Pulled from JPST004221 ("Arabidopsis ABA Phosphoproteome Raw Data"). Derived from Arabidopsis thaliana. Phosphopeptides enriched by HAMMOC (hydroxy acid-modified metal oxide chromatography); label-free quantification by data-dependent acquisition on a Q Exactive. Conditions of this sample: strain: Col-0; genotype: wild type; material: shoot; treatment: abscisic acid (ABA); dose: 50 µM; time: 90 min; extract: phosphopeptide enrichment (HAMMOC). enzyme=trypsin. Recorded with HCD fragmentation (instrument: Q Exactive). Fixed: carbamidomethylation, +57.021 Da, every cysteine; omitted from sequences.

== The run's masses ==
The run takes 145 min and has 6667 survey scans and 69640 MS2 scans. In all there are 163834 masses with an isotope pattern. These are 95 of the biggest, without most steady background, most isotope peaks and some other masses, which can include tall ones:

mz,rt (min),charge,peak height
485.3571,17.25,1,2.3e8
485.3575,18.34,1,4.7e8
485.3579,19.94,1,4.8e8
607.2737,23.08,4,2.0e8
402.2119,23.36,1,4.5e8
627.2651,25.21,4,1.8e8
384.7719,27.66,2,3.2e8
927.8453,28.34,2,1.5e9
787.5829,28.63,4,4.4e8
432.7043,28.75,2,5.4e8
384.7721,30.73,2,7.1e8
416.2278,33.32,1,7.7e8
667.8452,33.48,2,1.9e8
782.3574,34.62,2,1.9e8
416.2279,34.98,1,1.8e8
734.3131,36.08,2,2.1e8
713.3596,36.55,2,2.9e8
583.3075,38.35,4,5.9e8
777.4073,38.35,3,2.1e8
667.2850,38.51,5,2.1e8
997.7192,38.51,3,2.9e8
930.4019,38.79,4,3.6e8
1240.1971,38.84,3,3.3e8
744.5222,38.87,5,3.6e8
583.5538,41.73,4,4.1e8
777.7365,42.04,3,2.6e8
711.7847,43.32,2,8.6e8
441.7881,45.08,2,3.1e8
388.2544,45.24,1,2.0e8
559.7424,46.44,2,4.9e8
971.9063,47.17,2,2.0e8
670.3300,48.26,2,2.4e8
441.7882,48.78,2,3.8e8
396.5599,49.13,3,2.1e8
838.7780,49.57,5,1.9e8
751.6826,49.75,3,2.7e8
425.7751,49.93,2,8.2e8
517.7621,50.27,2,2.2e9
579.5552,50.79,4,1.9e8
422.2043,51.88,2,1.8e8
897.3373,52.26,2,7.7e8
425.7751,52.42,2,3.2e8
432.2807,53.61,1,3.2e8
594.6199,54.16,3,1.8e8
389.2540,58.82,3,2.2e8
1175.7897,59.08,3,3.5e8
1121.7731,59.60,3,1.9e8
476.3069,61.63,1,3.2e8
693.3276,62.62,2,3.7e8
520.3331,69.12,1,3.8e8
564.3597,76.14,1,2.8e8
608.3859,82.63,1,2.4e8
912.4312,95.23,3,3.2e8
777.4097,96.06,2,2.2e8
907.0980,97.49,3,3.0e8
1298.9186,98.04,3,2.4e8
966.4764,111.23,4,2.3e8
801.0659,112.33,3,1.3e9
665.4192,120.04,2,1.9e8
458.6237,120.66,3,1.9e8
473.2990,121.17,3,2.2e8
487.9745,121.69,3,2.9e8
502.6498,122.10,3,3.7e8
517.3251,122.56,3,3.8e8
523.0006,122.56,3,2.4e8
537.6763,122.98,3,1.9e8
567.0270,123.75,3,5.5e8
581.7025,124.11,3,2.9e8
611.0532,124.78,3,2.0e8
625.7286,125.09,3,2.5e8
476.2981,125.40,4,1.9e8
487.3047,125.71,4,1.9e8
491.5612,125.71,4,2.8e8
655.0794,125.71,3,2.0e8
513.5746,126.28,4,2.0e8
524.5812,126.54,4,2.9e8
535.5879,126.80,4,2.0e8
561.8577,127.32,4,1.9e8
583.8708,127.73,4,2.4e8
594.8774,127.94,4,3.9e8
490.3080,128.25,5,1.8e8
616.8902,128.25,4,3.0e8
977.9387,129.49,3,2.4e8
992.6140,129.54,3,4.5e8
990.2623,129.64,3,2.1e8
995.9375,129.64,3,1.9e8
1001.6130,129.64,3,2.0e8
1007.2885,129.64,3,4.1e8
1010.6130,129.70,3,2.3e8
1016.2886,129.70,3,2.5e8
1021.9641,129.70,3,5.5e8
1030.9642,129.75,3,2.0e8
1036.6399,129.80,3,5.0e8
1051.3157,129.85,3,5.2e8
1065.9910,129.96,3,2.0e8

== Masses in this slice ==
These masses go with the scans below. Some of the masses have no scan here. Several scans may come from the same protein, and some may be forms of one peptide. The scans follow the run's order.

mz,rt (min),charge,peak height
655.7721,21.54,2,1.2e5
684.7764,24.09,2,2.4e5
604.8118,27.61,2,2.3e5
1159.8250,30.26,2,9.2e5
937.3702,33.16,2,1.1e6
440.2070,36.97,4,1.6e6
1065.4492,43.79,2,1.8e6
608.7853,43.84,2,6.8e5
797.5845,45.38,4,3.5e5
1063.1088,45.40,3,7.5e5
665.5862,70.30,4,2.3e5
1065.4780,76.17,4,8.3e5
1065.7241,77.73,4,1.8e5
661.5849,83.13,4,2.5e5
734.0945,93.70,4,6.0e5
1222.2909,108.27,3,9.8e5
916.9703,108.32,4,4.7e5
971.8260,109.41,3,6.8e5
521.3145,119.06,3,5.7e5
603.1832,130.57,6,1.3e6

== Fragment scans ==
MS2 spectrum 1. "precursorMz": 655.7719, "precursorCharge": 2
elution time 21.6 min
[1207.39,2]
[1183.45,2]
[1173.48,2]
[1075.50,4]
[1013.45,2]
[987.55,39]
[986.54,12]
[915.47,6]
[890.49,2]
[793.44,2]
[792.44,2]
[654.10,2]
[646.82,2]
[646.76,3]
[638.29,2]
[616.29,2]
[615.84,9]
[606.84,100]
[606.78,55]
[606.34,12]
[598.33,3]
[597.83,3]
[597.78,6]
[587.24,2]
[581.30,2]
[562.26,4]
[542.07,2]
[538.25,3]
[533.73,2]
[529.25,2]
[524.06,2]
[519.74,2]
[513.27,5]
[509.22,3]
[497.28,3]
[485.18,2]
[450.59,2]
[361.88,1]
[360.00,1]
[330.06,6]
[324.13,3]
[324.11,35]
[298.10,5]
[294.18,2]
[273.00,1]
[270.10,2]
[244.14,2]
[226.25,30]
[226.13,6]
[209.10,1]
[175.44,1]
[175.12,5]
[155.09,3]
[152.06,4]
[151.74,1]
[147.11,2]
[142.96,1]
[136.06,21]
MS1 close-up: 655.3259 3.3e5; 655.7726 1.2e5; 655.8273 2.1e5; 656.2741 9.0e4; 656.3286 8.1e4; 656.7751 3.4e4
Candidates:
1) HCGIS(ph)HTGSFK (confidence 0.25)
2) HCGISHTGS(ph)FK (confidence 0.20)
3) HCGISHT(ph)GSFK (confidence 0.10)
4) anything else (confidence 0.45)
From: Threonine synthase 1, chloroplastic (TS1, Q9S7B5) (or a close relative), if the peptide is right
What each peak is for the leading candidate: y1 = 147.11 | a2 = 270.10 | y2 = 294.18 | b2 = 298.10 | b10-H3PO4²⁺ = 533.73 | y10-H3PO4²⁺ = 538.25 | y10²⁺ = 587.24 | parent-H3PO4²⁺ = 606.78 | parent-H2O²⁺ = 646.76 | y9-H3PO4 = 915.47 | y9 = 1013.45 | y10-H3PO4 = 1075.50 | y10 = 1173.48

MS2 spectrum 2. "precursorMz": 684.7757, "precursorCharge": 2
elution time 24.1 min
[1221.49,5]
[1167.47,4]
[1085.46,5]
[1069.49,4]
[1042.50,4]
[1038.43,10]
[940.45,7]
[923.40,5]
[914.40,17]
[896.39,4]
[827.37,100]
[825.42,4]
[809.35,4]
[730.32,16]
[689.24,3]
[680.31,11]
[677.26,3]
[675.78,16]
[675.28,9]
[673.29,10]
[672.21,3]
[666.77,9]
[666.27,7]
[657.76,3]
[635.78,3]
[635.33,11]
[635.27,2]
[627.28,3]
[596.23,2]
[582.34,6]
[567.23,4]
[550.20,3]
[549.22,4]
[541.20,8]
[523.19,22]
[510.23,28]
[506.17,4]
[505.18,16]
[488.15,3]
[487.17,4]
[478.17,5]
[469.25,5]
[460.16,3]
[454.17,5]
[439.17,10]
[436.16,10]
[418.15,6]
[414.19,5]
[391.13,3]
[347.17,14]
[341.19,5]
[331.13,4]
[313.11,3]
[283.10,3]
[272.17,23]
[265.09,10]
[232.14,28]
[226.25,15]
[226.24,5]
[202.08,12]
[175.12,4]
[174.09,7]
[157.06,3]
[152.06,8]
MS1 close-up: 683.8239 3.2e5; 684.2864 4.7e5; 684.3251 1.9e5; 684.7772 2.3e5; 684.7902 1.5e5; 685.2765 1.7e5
Candidates:
1) NSEDNELQS(ph)PR (confidence 0.99)
From: UDENN domain-containing protein (At2g20320, A0A5S9WZH8)
What each peak is: a2 = 174.09 | y1 = 175.12 | b2 = 202.08 | y2 = 272.17 | b3-H2O = 313.11 | b3 = 331.13 | y3-H3PO4 = 341.19 | y3 = 439.17 | y4-H3PO4 = 469.25 | y4-H2O = 549.22 | y4-NH3 = 550.20 | y4 = 567.23 | y5-H3PO4 = 582.34 | parent-H3PO4²⁺ = 635.78 | b6-NH3 = 672.21 | parent-H2O²⁺ = 675.78 | y5 = 680.31 | b6 = 689.24 | y6 = 809.35 | y7-H3PO4 = 825.42 | y7 = 923.40 | y8-H3PO4 = 940.45 | y8 = 1038.43 | y9-H3PO4 = 1069.49 | y9 = 1167.47

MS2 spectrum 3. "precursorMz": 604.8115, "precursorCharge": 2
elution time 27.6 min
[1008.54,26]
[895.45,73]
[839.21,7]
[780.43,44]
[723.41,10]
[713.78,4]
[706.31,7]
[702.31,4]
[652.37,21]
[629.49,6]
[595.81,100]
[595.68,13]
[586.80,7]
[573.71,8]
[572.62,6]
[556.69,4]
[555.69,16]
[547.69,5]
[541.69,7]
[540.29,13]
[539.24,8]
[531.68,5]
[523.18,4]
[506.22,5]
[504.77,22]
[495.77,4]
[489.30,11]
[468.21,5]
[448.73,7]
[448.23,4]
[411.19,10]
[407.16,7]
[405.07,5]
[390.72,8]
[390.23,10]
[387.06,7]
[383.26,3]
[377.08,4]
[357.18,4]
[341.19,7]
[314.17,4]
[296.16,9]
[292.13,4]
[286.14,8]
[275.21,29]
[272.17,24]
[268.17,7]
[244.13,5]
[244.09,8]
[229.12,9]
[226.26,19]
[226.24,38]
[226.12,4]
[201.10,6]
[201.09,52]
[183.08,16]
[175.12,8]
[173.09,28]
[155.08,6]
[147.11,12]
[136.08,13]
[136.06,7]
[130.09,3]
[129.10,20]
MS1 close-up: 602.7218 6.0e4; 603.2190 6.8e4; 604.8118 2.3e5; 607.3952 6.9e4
Candidates:
1) EAIDGAYVDKK (confidence 0.99)
From: Small ribosomal subunit protein uS17z (RPS11A, P16181)
What each peak is: y1-H2O = 129.10 | y1-NH3 = 130.09 | Imm-Y = 136.08 | y1 = 147.11 | a2 = 173.09 | b2-H2O = 183.08 | b2 = 201.09 | internal ID = 229.12 | internal DGA = 244.09 | internal DK = 244.13 | y2 = 275.21 | internal IDG = 286.14 | b3-H2O = 296.16 | b3 = 314.17 | internal AIDG = 357.18 | y3 = 390.23 | y7²⁺ = 390.72 | internal DGAY = 407.16 | b4-H2O = 411.19 | y8²⁺ = 448.23 | b5-H2O = 468.21 | y4 = 489.30 | y9-H2O²⁺ = 495.77 | y9²⁺ = 504.77 | b6-H2O = 539.24 | y10²⁺ = 540.29 | parent-H2O²⁺ = 595.81 | y5 = 652.37 | b7-H2O = 702.31 | y6 = 723.41 | y7 = 780.43 | y8 = 895.45 | y9 = 1008.54

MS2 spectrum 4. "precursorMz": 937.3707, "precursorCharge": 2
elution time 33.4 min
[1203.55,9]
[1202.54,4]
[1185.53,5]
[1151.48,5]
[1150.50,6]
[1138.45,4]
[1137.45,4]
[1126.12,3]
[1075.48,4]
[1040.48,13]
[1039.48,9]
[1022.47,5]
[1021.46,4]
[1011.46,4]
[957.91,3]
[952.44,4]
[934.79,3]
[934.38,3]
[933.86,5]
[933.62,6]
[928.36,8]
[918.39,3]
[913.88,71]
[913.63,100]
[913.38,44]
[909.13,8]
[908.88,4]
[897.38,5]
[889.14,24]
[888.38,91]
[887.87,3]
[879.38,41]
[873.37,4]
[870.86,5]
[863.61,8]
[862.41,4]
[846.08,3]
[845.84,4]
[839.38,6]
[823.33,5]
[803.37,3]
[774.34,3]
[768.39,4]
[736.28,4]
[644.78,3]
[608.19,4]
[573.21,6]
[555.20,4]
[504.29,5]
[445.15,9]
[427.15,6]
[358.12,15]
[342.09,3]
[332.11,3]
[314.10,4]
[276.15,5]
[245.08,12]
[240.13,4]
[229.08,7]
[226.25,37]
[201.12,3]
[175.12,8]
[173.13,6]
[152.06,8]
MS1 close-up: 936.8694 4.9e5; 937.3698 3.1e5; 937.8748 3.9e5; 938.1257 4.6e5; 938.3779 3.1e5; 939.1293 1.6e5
Candidates: no peptide assigned

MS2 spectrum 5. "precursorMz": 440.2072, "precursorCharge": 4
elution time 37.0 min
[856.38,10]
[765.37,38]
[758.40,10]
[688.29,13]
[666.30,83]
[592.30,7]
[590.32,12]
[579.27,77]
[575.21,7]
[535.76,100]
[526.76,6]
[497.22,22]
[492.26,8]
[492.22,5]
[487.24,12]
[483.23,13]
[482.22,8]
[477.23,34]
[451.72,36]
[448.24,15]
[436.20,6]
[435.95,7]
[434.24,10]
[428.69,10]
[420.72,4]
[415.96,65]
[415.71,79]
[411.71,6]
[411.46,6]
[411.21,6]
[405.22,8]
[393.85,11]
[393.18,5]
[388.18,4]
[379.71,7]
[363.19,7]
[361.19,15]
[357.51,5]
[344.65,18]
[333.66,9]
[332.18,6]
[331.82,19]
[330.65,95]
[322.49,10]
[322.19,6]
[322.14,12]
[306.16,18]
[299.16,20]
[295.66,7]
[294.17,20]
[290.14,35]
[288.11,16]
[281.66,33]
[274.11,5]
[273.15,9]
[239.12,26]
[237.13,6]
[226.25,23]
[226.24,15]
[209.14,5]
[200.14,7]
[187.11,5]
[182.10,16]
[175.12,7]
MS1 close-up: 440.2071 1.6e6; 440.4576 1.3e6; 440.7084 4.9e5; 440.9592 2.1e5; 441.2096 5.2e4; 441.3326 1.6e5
Candidates:
1) RHS(ph)NIPAHVSPCFR (confidence 0.99)
From: Small ribosomal subunit protein uS17z (RPS11A, P16181) (or a close relative)
What each peak is: y1 = 175.12 | b3-H3PO4²⁺ = 182.10 | internal VS = 187.11 | internal HV-CO = 209.14 | internal HV = 237.13 | b4-H3PO4²⁺ = 239.12 | b4²⁺ = 288.11 | y4²⁺ = 290.14 | b2 = 294.17 | b5-H3PO4²⁺ = 295.66 | internal PAH = 306.16 | y2 = 322.19 | b8³⁺ = 331.82 | y5²⁺ = 333.66 | b5²⁺ = 344.65 | y9³⁺ = 357.51 | b3-H3PO4 = 363.19 | b7-H3PO4²⁺ = 379.71 | b6²⁺ = 393.18 | b10³⁺ = 393.85 | internal PAHV = 405.22 | parent-H3PO4⁴⁺ = 415.71 | parent-H3PO4⁴⁺ iso1 = 415.96 | b7²⁺ = 428.69 | parent-NH3⁴⁺ = 435.95 | parent-NH3⁴⁺ iso1 = 436.20 | b8-H3PO4²⁺ = 448.24 | y7²⁺ = 451.72 | b4-H3PO4 = 477.23 | y3 = 482.22 | y8²⁺ = 487.24 | internal PAHVS = 492.26 | b8²⁺ = 497.22 | y9-H2O²⁺ = 526.76 | y9²⁺ = 535.76 | b4 = 575.21 | y4 = 579.27 | b5-H3PO4 = 590.32 | y10²⁺ = 592.30 | y5 = 666.30 | b5 = 688.29 | b7-H3PO4 = 758.40 | y6 = 765.37 | b7 = 856.38

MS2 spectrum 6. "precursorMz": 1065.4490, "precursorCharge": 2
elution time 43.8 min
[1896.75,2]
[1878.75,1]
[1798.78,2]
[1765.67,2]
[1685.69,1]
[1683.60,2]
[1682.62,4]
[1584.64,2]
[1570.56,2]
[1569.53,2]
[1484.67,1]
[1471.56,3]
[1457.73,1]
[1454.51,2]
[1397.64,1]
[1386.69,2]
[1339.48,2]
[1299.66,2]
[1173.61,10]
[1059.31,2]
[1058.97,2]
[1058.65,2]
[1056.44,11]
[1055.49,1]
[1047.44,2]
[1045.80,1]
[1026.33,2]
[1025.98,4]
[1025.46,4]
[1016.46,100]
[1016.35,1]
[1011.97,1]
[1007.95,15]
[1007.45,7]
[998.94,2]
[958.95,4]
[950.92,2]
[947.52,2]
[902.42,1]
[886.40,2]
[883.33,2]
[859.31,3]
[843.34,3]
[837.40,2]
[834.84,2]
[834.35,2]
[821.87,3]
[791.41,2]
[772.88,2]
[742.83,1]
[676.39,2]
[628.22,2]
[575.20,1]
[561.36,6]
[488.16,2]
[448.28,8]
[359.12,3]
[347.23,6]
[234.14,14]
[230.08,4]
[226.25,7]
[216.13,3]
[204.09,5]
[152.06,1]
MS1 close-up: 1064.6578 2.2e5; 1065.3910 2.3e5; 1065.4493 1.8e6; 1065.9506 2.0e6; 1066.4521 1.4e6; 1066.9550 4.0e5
Candidates:
1) DNEESASGS(ph)PERDDITLSK (confidence 0.95)
From: UDENN domain-containing protein (At2g20320, A0A5S9WZH8)
What each peak is: y2-H2O = 216.13 | b2 = 230.08 | y2 = 234.14 | y3 = 347.23 | b3 = 359.12 | y4 = 448.28 | b4 = 488.16 | y5 = 561.36 | b5 = 575.20 | b6-H2O = 628.22 | y6 = 676.39 | y13²⁺ = 742.83 | y15-H3PO4²⁺ = 772.88 | y7 = 791.41 | y15²⁺ = 821.87 | y16-H3PO4²⁺ = 837.40 | b16-H3PO4²⁺ = 843.34 | b9-H3PO4 = 859.31 | b16-H2O²⁺ = 883.33 | y16²⁺ = 886.40 | y8 = 947.52 | y17²⁺ = 950.92 | y18-H3PO4²⁺ = 958.95 | y18²⁺ = 1007.95 | parent-H3PO4²⁺ = 1016.46 | parent-H2O²⁺ = 1056.44 | y10 = 1173.61 | y12-H3PO4 = 1299.66 | b12 = 1339.48 | y13-H3PO4 = 1386.69 | y12 = 1397.64 | b13 = 1454.51 | y14-H3PO4 = 1457.73 | b14-H3PO4 = 1471.56 | y13 = 1484.67 | b14 = 1569.53 | b15-H3PO4 = 1584.64 | b15 = 1682.62 | b16-H3PO4 = 1685.69 | b16-H2O = 1765.67 | b17-H3PO4 = 1798.78 | b17-H2O = 1878.75 | b17 = 1896.75

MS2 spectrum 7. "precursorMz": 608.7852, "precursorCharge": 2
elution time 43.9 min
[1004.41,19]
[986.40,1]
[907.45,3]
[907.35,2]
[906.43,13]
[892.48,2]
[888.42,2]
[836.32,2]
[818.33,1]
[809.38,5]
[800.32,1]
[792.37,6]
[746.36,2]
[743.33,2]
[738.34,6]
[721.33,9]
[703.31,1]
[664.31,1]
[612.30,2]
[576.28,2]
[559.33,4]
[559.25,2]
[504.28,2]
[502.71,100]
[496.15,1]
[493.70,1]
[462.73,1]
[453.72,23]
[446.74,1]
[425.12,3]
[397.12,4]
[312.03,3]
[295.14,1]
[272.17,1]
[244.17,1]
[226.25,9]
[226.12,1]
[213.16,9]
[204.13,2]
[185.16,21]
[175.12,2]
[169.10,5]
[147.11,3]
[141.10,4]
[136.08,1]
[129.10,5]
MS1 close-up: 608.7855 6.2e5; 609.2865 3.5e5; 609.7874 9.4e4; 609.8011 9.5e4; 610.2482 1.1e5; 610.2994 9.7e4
Candidates:
1) VIPAGS(ph)SSSFGK (confidence 0.85)
2) VIPAGSSS(ph)SFGK (confidence 0.05)
3) VIPAGSS(ph)SSFGK (confidence 0.05)
From: Small ribosomal subunit protein uS17z (RPS11A, P16181)
What each peak is for the leading candidate: y1-H2O = 129.10 | internal PA-CO = 141.10 | y1 = 147.11 | internal PA = 169.10 | a2 = 185.16 | y2 = 204.13 | b2 = 213.16 | internal PAG = 226.12 | y10-H3PO4²⁺ = 453.72 | y10-H2O²⁺ = 493.70 | y10²⁺ = 502.71 | y11²⁺ = 559.25 | y6 = 612.30 | y8-H3PO4 = 738.34 | y9-H3PO4 = 809.38 | y8 = 836.32 | y10-H3PO4 = 906.43 | y9 = 907.35 | y10-H2O = 986.40 | y10 = 1004.41

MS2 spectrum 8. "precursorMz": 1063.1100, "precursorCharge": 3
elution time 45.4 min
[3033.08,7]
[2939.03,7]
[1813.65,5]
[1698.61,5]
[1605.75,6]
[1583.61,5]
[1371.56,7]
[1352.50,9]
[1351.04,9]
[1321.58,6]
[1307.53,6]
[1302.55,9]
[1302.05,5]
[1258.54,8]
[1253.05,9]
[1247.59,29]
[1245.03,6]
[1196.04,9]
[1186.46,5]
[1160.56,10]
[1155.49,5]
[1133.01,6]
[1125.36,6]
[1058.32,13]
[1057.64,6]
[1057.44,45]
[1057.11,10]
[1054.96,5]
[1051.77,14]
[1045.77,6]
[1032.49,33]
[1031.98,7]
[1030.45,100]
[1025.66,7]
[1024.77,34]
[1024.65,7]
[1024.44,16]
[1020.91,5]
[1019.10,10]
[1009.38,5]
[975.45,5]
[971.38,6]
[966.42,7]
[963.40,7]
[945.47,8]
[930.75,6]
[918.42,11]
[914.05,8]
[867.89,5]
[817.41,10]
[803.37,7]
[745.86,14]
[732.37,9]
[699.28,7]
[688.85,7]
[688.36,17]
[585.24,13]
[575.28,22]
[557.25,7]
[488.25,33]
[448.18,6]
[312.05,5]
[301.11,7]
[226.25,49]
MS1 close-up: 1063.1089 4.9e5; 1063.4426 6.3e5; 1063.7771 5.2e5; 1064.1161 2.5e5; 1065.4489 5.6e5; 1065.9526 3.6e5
Candidates:
1) GQDFHNGS(ph)SDNITEDDKSQSQELSPSER (confidence 0.95)
2) GQDFHNGSS(ph)DNITEDDKSQSQELSPSER (confidence 0.05)
From: BEL1-like homeodomain protein 3 (BLH3, Q9FWS9)
What each peak is for the leading candidate: b3 = 301.11 | b4 = 448.18 | y4 = 488.25 | a5 = 557.25 | y5 = 575.28 | b5 = 585.24 | y6 = 688.36 | b6 = 699.28 | y13²⁺ = 745.86 | y14²⁺ = 803.37 | y7 = 817.41 | y15²⁺ = 867.89 | y16²⁺ = 918.42 | y8 = 945.47 | parent-H3PO4³⁺ = 1030.45 | y18²⁺ = 1031.98 | y9 = 1032.49 | parent-H2O³⁺ = 1057.11 | parent-NH3³⁺ = 1057.44 | b10 = 1125.36 | y20²⁺ = 1133.01 | y10 = 1160.56 | y22-H3PO4²⁺ = 1196.04 | y22²⁺ = 1245.03 | y11 = 1247.59 | y23-H3PO4²⁺ = 1253.05 | y23²⁺ = 1302.05 | y23²⁺ iso1 = 1302.55 | y24-H3PO4²⁺ = 1321.58 | b12 = 1352.50 | y14 = 1605.75

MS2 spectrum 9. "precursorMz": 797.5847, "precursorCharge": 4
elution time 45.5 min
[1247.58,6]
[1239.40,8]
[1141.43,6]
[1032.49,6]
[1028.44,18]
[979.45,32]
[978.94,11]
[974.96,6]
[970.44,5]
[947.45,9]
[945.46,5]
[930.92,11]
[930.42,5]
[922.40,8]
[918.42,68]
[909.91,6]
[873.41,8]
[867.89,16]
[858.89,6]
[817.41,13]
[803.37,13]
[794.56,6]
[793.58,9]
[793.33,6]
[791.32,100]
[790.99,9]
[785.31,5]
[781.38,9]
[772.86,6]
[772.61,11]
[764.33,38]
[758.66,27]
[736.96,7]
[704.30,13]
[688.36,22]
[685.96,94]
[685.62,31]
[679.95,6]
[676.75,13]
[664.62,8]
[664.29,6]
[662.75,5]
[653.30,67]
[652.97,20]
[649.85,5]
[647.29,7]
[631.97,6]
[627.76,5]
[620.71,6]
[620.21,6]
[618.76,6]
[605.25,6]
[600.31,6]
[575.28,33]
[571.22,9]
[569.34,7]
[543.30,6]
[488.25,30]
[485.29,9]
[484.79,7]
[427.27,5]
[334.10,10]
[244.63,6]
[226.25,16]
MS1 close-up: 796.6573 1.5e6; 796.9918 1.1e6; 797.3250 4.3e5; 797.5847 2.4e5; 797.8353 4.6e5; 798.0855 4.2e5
Candidates:
1) GQDFHNGSS(ph)DNITEDDKSQSQELSPSER (confidence 0.45)
2) GQDFHNGS(ph)SDNITEDDKSQSQELSPSER (confidence 0.45)
From: BEL1-like homeodomain protein 3 (BLH3, Q9FWS9)
What each peak is for the leading candidate: y4²⁺ = 244.63 | y4 = 488.25 | b11-H3PO4²⁺ = 571.22 | y5 = 575.28 | b11²⁺ = 620.21 | b11²⁺ iso1 = 620.71 | b12-H3PO4²⁺ = 627.76 | b12²⁺ = 676.75 | y6 = 688.36 | parent-NH3⁴⁺ = 793.33 | parent-NH3⁴⁺ iso1 = 793.58 | y14²⁺ = 803.37 | y7 = 817.41 | y15-H2O²⁺ = 858.89 | y15²⁺ = 867.89 | y16²⁺ = 918.42 | y8 = 945.46 | y17²⁺ = 974.96 | y9 = 1032.49 | b11-H3PO4 = 1141.43 | b11 = 1239.40 | y11 = 1247.58

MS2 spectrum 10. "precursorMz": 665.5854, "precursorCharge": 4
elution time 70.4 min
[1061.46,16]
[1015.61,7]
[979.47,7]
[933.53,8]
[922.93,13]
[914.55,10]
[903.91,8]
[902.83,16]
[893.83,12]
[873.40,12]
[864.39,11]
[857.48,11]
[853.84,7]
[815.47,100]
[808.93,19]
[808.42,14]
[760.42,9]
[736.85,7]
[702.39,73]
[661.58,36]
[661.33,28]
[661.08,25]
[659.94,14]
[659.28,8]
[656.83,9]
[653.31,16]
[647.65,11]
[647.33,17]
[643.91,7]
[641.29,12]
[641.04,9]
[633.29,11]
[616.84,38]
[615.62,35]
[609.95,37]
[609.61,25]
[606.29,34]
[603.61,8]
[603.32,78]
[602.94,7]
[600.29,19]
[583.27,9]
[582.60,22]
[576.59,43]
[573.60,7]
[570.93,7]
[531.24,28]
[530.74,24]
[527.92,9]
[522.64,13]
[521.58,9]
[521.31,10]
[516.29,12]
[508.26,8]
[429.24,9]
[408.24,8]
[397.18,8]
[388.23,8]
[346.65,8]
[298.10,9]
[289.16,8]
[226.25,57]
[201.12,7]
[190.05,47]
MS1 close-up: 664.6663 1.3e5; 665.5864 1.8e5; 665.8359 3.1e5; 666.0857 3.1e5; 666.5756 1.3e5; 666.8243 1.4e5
Candidates:
1) HCGISHTGSFKDLGM(ox)TVLVSQVNR (confidence 0.90)
From: Threonine synthase 1, chloroplastic (TS1, Q9S7B5)
What each peak is: internal IS = 201.12 | y2 = 289.16 | b2 = 298.10 | b6²⁺ = 346.65 | y3 = 388.23 | b7²⁺ = 397.18 | y7²⁺ = 408.24 | y4 = 516.29 | b16³⁺ = 582.60 | y5 = 603.32 | b17³⁺ = 615.62 | b18³⁺ = 653.31 | parent-H2O⁴⁺ = 661.08 | parent-NH3⁴⁺ = 661.33 | parent-NH3⁴⁺ iso1 = 661.58 | y6 = 702.39 | y7 = 815.47 | b16-H2O²⁺ = 864.39 | b16²⁺ = 873.40 | y8 = 914.55 | b17²⁺ = 922.93 | b18²⁺ = 979.47

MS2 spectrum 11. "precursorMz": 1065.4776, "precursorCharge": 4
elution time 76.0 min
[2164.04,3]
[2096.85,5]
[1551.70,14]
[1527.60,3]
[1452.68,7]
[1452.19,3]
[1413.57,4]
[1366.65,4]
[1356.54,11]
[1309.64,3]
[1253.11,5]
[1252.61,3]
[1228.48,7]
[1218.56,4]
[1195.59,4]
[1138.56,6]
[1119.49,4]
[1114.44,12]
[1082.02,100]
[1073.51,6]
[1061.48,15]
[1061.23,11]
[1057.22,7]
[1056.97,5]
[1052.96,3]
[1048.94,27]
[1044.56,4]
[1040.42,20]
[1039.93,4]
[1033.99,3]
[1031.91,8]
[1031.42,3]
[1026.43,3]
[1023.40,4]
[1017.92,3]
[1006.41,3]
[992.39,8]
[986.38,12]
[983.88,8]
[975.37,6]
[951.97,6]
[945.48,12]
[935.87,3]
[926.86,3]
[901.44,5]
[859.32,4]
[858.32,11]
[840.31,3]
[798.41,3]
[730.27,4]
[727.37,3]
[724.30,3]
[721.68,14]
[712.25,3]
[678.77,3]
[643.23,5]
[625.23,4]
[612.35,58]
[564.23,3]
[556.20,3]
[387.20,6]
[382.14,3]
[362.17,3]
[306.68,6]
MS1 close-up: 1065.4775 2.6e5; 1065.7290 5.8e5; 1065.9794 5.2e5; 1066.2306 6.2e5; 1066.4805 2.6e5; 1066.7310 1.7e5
Candidates:
1) HEDSSSSQQQNQGNNNNNIPYTSDAEQNLVFADPKPDR (confidence 0.99)
From: BEL1-like homeodomain protein 3 (BLH3, Q9FWS9)
What each peak is: y5²⁺ = 306.68 | internal PYT = 362.17 | b3 = 382.14 | y3 = 387.20 | b5 = 556.20 | internal PYTSD = 564.23 | y5 = 612.35 | b6-H2O = 625.23 | b6 = 643.23 | b12²⁺ = 678.77 | b7-H2O = 712.25 | y19³⁺ = 721.68 | y6 = 727.37 | b7 = 730.27 | y7 = 798.41 | b8-H2O = 840.31 | b8 = 858.32 | y16²⁺ = 901.44 | b17-NH3²⁺ = 926.86 | y8 = 945.48 | y17²⁺ = 951.97 | b18-NH3²⁺ = 983.88 | b9 = 986.38 | b18²⁺ = 992.39 | b19-H2O²⁺ = 1039.93 | b19-NH3²⁺ = 1040.42 | y9 = 1044.56 | b19²⁺ = 1048.94 | parent-NH3⁴⁺ = 1061.23 | parent-NH3⁴⁺ iso1 = 1061.48 | y19-NH3²⁺ = 1073.51 | y19²⁺ = 1082.02 | b10 = 1114.44 | y20²⁺ = 1138.56 | y21²⁺ = 1195.59 | b11 = 1228.48 | y22²⁺ = 1252.61 | y22²⁺ iso1 = 1253.11 | y23²⁺ = 1309.64 | b12 = 1356.54 | y24²⁺ = 1366.65 | b13 = 1413.57 | y26²⁺ = 1452.19 | y26²⁺ iso1 = 1452.68 | b14 = 1527.60 | b19 = 2096.85

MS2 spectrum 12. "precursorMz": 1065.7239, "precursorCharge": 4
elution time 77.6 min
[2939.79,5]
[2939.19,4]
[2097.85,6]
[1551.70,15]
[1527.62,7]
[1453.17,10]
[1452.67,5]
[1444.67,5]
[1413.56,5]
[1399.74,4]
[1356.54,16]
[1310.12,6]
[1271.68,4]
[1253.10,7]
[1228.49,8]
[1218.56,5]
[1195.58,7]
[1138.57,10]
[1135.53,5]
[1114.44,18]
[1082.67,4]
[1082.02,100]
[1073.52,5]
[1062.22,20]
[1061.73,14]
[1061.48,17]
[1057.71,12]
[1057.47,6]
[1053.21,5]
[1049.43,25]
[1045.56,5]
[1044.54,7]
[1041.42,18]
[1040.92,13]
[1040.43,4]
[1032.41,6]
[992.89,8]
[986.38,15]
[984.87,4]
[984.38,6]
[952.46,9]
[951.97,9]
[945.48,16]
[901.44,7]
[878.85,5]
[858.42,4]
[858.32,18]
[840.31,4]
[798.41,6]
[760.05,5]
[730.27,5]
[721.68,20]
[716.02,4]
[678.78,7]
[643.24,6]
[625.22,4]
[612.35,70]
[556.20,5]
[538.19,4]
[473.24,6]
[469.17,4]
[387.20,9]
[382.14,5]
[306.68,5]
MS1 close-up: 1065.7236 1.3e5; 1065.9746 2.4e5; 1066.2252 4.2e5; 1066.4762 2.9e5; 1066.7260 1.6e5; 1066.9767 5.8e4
Compared with scan 11, the neutral mass is about 0.99 Da heavier. Shared peaks include that scan's y8, y9, y16²⁺, y17²⁺, y19²⁺, y19³⁺, y20²⁺ and y21²⁺. Shifted by that mass, divided by the ion's charge: that scan's b18²⁺ to 992.89, b19 to 2097.85, b19²⁺ to 1049.43, y22²⁺ to 1253.10, y23²⁺ to 1310.12.
Candidates:
1) HEDSSSSQQQNQGNNNN(deam)NIPYTSDAEQNLVFADPKPDR (confidence 0.55)
2) HEDSSSSQQQNQGNNN(deam)NNIPYTSDAEQNLVFADPKPDR (confidence 0.30)
3) HEDSSSSQQQNQGNNNNN(deam)IPYTSDAEQNLVFADPKPDR (confidence 0.05)
From: BEL1-like homeodomain protein 3 (BLH3, Q9FWS9)
What each peak is for the leading candidate: y5²⁺ = 306.68 | b3 = 382.14 | y3 = 387.20 | b4 = 469.17 | y8²⁺ = 473.24 | b5-H2O = 538.19 | b5 = 556.20 | y5 = 612.35 | b6-H2O = 625.22 | b6 = 643.24 | b12²⁺ = 678.78 | y19³⁺ = 721.68 | b7 = 730.27 | y7 = 798.41 | b8-H2O = 840.31 | b8 = 858.32 | y16²⁺ = 901.44 | y8 = 945.48 | y17²⁺ = 951.97 | b18-NH3²⁺ = 984.38 | b9 = 986.38 | b18²⁺ = 992.89 | b19-H2O²⁺ = 1040.43 | b19-NH3²⁺ = 1040.92 | b19-NH3²⁺ iso1 = 1041.42 | y9 = 1044.54 | b19²⁺ = 1049.43 | parent-NH3⁴⁺ = 1061.48 | parent-NH3⁴⁺ iso1 = 1061.73 | y19-NH3²⁺ = 1073.52 | y19²⁺ = 1082.02 | b10 = 1114.44 | y20²⁺ = 1138.57 | y21²⁺ = 1195.58 | b11 = 1228.49 | y22²⁺ = 1253.10 | y11 = 1271.68 | y23²⁺ = 1310.12 | b12 = 1356.54 | y12 = 1399.74 | b13 = 1413.56 | y26²⁺ = 1452.67 | y26²⁺ iso1 = 1453.17 | b14 = 1527.62 | b19 = 2097.85

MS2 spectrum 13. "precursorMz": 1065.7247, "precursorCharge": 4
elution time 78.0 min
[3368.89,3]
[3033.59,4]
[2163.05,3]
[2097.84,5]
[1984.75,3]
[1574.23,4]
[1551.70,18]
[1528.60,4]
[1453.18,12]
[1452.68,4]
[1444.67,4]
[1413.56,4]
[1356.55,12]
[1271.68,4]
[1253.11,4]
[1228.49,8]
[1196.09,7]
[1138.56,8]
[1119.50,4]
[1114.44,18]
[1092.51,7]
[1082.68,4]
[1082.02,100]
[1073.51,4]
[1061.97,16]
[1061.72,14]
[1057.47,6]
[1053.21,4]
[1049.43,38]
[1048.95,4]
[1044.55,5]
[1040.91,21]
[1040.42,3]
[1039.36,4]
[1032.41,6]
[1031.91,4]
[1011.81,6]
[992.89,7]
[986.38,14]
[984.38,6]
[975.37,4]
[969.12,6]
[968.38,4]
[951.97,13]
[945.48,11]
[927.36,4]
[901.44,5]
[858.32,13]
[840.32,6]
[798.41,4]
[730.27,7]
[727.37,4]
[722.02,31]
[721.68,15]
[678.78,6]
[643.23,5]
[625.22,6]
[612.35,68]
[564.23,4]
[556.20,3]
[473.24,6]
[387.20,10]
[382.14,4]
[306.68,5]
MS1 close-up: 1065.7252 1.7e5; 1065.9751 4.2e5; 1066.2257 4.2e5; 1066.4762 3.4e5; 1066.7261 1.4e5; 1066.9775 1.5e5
Candidates:
1) HEDSSSSQQQNQGN(deam)NNNNIPYTSDAEQNLVFADPKPDR (confidence 0.35)
2) HEDSSSSQQQNQGNNNNN(deam)IPYTSDAEQNLVFADPKPDR (confidence 0.25)
3) HEDSSSSQQQNQGNNNN(deam)NIPYTSDAEQNLVFADPKPDR (confidence 0.15)
4) HEDSSSSQQQNQGNNN(deam)NNIPYTSDAEQNLVFADPKPDR (confidence 0.10)
From: BEL1-like homeodomain protein 3 (BLH3, Q9FWS9)
What each peak is for the leading candidate: y5²⁺ = 306.68 | b3 = 382.14 | y3 = 387.20 | y8²⁺ = 473.24 | b5 = 556.20 | internal PYTSD = 564.23 | y5 = 612.35 | b6-H2O = 625.22 | b6 = 643.23 | b12²⁺ = 678.78 | y19³⁺ = 721.68 | y19³⁺ iso1 = 722.02 | y6 = 727.37 | b7 = 730.27 | y7 = 798.41 | b8-H2O = 840.32 | b8 = 858.32 | y16²⁺ = 901.44 | b17-NH3²⁺ = 927.36 | y8 = 945.48 | y17²⁺ = 951.97 | b9-H2O = 968.38 | b18-NH3²⁺ = 984.38 | b9 = 986.38 | b18²⁺ = 992.89 | b19-H2O²⁺ = 1040.42 | b19-NH3²⁺ = 1040.91 | y9 = 1044.55 | b19²⁺ = 1049.43 | y19-NH3²⁺ = 1073.51 | y19²⁺ = 1082.02 | b10 = 1114.44 | y20²⁺ = 1138.56 | b11 = 1228.49 | y11 = 1271.68 | b12 = 1356.55 | b13 = 1413.56 | y26²⁺ = 1452.68 | y26²⁺ iso1 = 1453.18 | b14 = 1528.60 | b18 = 1984.75 | b19 = 2097.84 | y19 = 2163.05

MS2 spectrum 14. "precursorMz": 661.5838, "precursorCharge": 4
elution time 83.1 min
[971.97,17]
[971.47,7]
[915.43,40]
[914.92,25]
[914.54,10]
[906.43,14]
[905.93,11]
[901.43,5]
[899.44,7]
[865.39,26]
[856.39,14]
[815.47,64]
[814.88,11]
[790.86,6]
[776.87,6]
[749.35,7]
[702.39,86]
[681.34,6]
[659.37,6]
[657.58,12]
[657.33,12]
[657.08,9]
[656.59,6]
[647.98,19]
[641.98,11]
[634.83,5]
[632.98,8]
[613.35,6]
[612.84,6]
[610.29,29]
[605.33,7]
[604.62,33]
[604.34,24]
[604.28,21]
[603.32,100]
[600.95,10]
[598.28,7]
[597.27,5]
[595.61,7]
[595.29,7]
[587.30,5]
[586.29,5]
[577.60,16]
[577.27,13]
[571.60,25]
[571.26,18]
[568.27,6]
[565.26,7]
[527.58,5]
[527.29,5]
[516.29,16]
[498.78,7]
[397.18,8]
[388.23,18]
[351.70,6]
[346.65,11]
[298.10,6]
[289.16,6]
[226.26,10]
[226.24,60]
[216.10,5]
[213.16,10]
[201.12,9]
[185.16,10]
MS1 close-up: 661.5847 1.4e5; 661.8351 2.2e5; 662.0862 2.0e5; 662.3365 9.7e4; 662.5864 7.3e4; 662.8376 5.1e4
Compared with scan 10, this peptide measures about 16.01 Da lighter. Recurring here: scan 10's b7²⁺, y2, y3, y4, y5, y6, y7 and y8. Moved by the same mass, divided by the ion's charge: that scan's b16²⁺ to 865.39, b16³⁺ to 577.27, b17²⁺ to 914.92, b17³⁺ to 610.29, b18²⁺ to 971.47.
Candidates:
1) HCGISHTGSFKDLGMTVLVSQVNR (confidence 0.99)
From: Threonine synthase 1, chloroplastic (TS1, Q9S7B5)
What each peak is: internal VL-CO = 185.16 | internal IS = 201.12 | internal VL = 213.16 | internal SQ = 216.10 | y2 = 289.16 | b2 = 298.10 | b6²⁺ = 346.65 | y6²⁺ = 351.70 | y3 = 388.23 | b7²⁺ = 397.18 | y4 = 516.29 | b16³⁺ = 577.27 | b16³⁺ iso1 = 577.60 | y5-NH3 = 586.29 | y5 = 603.32 | b17³⁺ = 610.29 | b18³⁺ = 647.98 | parent-H2O⁴⁺ = 657.08 | parent-NH3⁴⁺ = 657.33 | parent-NH3⁴⁺ iso1 = 657.58 | y6 = 702.39 | b14²⁺ = 749.35 | b15²⁺ = 814.88 | y7 = 815.47 | b16-H2O²⁺ = 856.39 | b16²⁺ = 865.39 | b17-H2O²⁺ = 905.93 | b17-NH3²⁺ = 906.43 | y8 = 914.54 | b17²⁺ = 914.92 | b17²⁺ iso1 = 915.43 | b18²⁺ = 971.47 | b18²⁺ iso1 = 971.97

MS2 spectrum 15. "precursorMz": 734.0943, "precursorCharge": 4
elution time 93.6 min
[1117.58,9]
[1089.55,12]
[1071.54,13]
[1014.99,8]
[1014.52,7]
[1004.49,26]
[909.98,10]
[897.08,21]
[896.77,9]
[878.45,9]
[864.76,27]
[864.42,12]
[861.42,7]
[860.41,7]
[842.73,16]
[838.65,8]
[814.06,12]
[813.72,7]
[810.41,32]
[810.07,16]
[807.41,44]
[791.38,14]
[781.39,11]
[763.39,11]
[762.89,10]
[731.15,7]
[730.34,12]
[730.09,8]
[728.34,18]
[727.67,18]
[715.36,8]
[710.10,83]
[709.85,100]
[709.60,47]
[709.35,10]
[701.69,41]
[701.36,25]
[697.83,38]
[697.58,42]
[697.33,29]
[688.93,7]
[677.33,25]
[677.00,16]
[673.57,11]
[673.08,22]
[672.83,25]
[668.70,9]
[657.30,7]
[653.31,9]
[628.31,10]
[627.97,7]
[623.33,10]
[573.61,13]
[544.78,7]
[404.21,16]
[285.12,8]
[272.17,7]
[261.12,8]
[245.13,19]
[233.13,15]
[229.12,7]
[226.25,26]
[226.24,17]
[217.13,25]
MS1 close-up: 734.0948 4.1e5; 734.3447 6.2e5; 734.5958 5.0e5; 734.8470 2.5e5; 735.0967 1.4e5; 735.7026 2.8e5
Candidates: no reliable match

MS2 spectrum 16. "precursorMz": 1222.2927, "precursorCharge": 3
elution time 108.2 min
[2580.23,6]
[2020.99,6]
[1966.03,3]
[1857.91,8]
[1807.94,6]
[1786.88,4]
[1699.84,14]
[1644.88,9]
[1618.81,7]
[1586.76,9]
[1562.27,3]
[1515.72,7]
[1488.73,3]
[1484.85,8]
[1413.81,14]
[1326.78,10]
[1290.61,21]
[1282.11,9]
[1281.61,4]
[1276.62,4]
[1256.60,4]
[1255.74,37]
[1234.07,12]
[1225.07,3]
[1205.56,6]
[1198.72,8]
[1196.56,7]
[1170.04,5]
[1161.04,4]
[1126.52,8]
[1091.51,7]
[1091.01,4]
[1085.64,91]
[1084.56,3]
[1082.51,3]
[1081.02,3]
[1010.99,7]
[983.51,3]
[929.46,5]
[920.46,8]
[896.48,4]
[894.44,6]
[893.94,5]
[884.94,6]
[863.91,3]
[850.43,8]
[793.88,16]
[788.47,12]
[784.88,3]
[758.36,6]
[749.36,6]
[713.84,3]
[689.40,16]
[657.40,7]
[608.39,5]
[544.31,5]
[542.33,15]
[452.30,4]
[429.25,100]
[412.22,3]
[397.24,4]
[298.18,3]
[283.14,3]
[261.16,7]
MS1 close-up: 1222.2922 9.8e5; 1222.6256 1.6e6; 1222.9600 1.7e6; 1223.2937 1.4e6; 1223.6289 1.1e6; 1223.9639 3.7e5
Candidates:
1) RPVVGVGCASTGDTSAALSAYCASAGIPSIVFLPANK (confidence 0.90)
2) PRVVGVGCASTGDTSAALSAYCASAGIPSIVFLPANK (confidence 0.10)
From: Threonine synthase 1, chloroplastic (TS1, Q9S7B5)
What each peak is for the leading candidate: y2 = 261.16 | internal PAN = 283.14 | internal IPS = 298.18 | internal PSIV = 397.24 | y4-NH3 = 412.22 | y4 = 429.25 | b4 = 452.30 | y5 = 542.33 | internal PSIVF = 544.31 | b6 = 608.39 | internal PSIVFL = 657.40 | y6 = 689.40 | b15-H2O²⁺ = 713.84 | b16-H2O²⁺ = 749.36 | b16²⁺ = 758.36 | b17-H2O²⁺ = 784.88 | y7 = 788.47 | b17²⁺ = 793.88 | b18²⁺ = 850.43 | b19-H2O²⁺ = 884.94 | b19²⁺ = 893.94 | b19²⁺ iso1 = 894.44 | b9 = 896.48 | b20-H2O²⁺ = 920.46 | b20²⁺ = 929.46 | b10 = 983.51 | b21²⁺ = 1010.99 | b11 = 1084.56 | y10 = 1085.64 | b22²⁺ = 1091.01 | b22²⁺ iso1 = 1091.51 | b23²⁺ = 1126.52 | b24-H2O²⁺ = 1161.04 | b24²⁺ = 1170.04 | b25-H2O²⁺ = 1196.56 | y11 = 1198.72 | b25²⁺ = 1205.56 | b26-H2O²⁺ = 1225.07 | b26²⁺ = 1234.07 | y12 = 1255.74 | b13 = 1256.60 | b27-H2O²⁺ = 1281.61 | b27-NH3²⁺ = 1282.11 | b27²⁺ = 1290.61 | y13 = 1326.78 | y14 = 1413.81 | y15 = 1484.85 | b31²⁺ = 1488.73 | b16 = 1515.72 | b32²⁺ = 1562.27 | b17 = 1586.76 | b33²⁺ = 1618.81 | y16 = 1644.88 | b18 = 1699.84 | b19 = 1786.88 | y17 = 1807.94 | b20 = 1857.91 | y19 = 1966.03 | b21 = 2020.99 | b27 = 2580.23

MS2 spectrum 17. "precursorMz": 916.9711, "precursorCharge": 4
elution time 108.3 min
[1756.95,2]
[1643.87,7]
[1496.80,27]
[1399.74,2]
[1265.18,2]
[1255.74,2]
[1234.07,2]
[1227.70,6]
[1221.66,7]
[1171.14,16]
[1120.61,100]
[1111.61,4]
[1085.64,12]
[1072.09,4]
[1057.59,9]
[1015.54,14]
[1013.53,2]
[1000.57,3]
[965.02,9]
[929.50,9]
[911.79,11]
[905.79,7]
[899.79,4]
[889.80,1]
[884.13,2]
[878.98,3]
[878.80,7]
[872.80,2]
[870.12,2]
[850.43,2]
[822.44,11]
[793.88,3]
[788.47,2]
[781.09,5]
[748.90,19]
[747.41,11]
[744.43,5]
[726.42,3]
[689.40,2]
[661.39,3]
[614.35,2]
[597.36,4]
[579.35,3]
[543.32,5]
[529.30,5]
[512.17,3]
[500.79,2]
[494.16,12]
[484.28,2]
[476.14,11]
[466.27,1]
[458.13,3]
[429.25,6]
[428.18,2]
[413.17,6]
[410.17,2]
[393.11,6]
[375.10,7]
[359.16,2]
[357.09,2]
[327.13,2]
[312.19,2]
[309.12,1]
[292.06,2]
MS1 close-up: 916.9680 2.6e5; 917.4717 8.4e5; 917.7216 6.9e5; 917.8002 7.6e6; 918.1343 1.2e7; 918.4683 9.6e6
The same neutral mass as scan 16, in a different charge state and at about the same time. Recurring here: scan 16's b17²⁺, b18²⁺, b26²⁺, y4, y6, y7, y10 and y12.
Candidates:
1) RPVVGVGCASTGDTSAALSAYCASAGIPSIVFLPANK (confidence 0.60)
2) anything else (confidence 0.40)
From: Threonine synthase 1, chloroplastic (TS1, Q9S7B5), if the peptide is right
What each peak is: y4 = 429.25 | y10²⁺ = 543.32 | y6 = 689.40 | y7 = 788.47 | b17²⁺ = 793.88 | b18²⁺ = 850.43 | y10 = 1085.64 | b26²⁺ = 1234.07 | y12 = 1255.74

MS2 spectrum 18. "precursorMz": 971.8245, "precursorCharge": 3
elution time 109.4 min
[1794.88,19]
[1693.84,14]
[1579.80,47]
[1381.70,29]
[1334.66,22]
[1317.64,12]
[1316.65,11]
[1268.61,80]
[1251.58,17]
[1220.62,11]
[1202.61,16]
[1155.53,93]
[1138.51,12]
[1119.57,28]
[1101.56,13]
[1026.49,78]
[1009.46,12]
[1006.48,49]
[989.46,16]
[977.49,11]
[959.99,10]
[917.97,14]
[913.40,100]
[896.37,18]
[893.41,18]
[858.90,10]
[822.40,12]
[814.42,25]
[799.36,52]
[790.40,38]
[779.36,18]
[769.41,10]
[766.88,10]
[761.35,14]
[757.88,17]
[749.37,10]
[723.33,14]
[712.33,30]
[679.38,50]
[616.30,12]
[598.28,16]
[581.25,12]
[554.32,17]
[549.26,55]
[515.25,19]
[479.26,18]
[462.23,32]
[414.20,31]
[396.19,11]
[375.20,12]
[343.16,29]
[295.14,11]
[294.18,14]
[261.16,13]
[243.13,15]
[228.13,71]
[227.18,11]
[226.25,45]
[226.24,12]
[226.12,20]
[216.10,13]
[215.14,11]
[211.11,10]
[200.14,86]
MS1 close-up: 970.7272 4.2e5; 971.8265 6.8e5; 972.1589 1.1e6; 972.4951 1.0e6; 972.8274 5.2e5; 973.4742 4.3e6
Candidates:
1) NLDATTYNLITNPTLLEINSYSSNNK (confidence 0.99)
From: Alpha-galactosidase (Q9LIN8)
What each peak is: a2 = 200.14 | b2-NH3 = 211.11 | internal IT = 215.14 | internal TN = 216.10 | internal LI = 227.18 | b2 = 228.13 | internal LE = 243.13 | y2 = 261.16 | b3 = 343.16 | y3 = 375.20 | b4-H2O = 396.19 | b4 = 414.20 | y4 = 462.23 | b5 = 515.25 | y5 = 549.26 | internal PTLLE = 554.32 | b6-H2O = 598.28 | b6 = 616.30 | y6 = 712.33 | b7-H2O = 761.35 | b7 = 779.36 | y14²⁺ = 790.40 | y7 = 799.36 | b8 = 893.41 | y8-NH3 = 896.37 | y8 = 913.40 | b9-NH3 = 989.46 | b9 = 1006.48 | y9-NH3 = 1009.46 | y9 = 1026.49 | b10-H2O = 1101.56 | b10 = 1119.57 | y10 = 1155.53 | b11-H2O = 1202.61 | b11 = 1220.62 | y11-NH3 = 1251.58 | y11 = 1268.61 | b12-H2O = 1316.65 | b12-NH3 = 1317.64 | b12 = 1334.66 | y12 = 1381.70 | y14 = 1579.80 | y15 = 1693.84 | y16 = 1794.88

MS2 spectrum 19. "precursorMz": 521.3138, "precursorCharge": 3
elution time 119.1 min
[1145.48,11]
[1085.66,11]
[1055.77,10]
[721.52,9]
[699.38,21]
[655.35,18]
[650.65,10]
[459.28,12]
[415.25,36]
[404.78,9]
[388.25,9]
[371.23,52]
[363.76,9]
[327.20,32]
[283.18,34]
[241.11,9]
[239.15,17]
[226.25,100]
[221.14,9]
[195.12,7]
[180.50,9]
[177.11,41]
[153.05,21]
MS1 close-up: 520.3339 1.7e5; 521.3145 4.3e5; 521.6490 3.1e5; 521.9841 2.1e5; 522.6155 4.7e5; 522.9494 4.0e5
Candidates: unidentified

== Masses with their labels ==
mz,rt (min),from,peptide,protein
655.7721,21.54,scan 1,HCGIS(ph)HTGSFK (only a guess),"TS1 (or a close relative), if the peptide is right"
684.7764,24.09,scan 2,NSEDNELQS(ph)PR,UDENN domain-containing protein (A0A5S9WZH8)
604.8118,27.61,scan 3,EAIDGAYVDKK,RPS11A
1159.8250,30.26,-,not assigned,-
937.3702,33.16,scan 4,not assigned,-
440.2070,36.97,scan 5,RHS(ph)NIPAHVSPCFR,RPS11A (or a close relative)
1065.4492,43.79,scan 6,DNEESASGS(ph)PERDDITLSK,UDENN domain-containing protein (A0A5S9WZH8)
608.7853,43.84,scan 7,VIPAGS(ph)SSSFGK (site uncertain),RPS11A
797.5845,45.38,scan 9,GQDFHNGSS(ph)DNITEDDKSQSQELSPSER (site uncertain),BLH3
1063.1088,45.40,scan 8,GQDFHNGS(ph)SDNITEDDKSQSQELSPSER (site uncertain),BLH3
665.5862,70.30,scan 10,HCGISHTGSFKDLGM(ox)TVLVSQVNR,TS1
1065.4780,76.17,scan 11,HEDSSSSQQQNQGNNNNNIPYTSDAEQNLVFADPKPDR,BLH3
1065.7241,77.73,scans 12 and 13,HEDSSSSQQQNQGNNNN(deam)NIPYTSDAEQNLVFADPKPDR (site uncertain),BLH3
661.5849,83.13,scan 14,HCGISHTGSFKDLGMTVLVSQVNR,TS1
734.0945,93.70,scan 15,not assigned,-
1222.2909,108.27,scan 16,RPVVGVGCASTGDTSAALSAYCASAGIPSIVFLPANK,TS1
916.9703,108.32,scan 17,RPVVGVGCASTGDTSAALSAYCASAGIPSIVFLPANK (uncertain),"TS1, if the peptide is right"
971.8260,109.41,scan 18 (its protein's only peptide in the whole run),NLDATTYNLITNPTLLEINSYSSNNK,Alpha-galactosidase (Q9LIN8) (rests on one peptide)
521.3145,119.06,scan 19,not assigned,-
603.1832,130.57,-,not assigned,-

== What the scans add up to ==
- Scans 2 and 6: 2 peptides of UDENN domain-containing protein (At2g20320, A0A5S9WZH8). These scans cover residues 143-161 and 202-212 of its 1029 residues.
- Scans 3, 5 and 7: 3 peptides of Small ribosomal subunit protein uS17z (RPS11A, P16181). These scans cover residues 48-58, 104-117 and 143-154 of its 160 residues. 1 of the peptides could also come from a close relative.
- Scans 8, 9, 11, 12 and 13: 2 peptides of BEL1-like homeodomain protein 3 (BLH3, Q9FWS9). These scans cover residues 203-230 and 442-479 of its 524 residues.
- Scans 10, 14 and 16: 2 peptides of Threonine synthase 1, chloroplastic (TS1, Q9S7B5). These scans cover residues 193-216 and 222-258 of its 526 residues. Scans 1 and 17 may belong here too.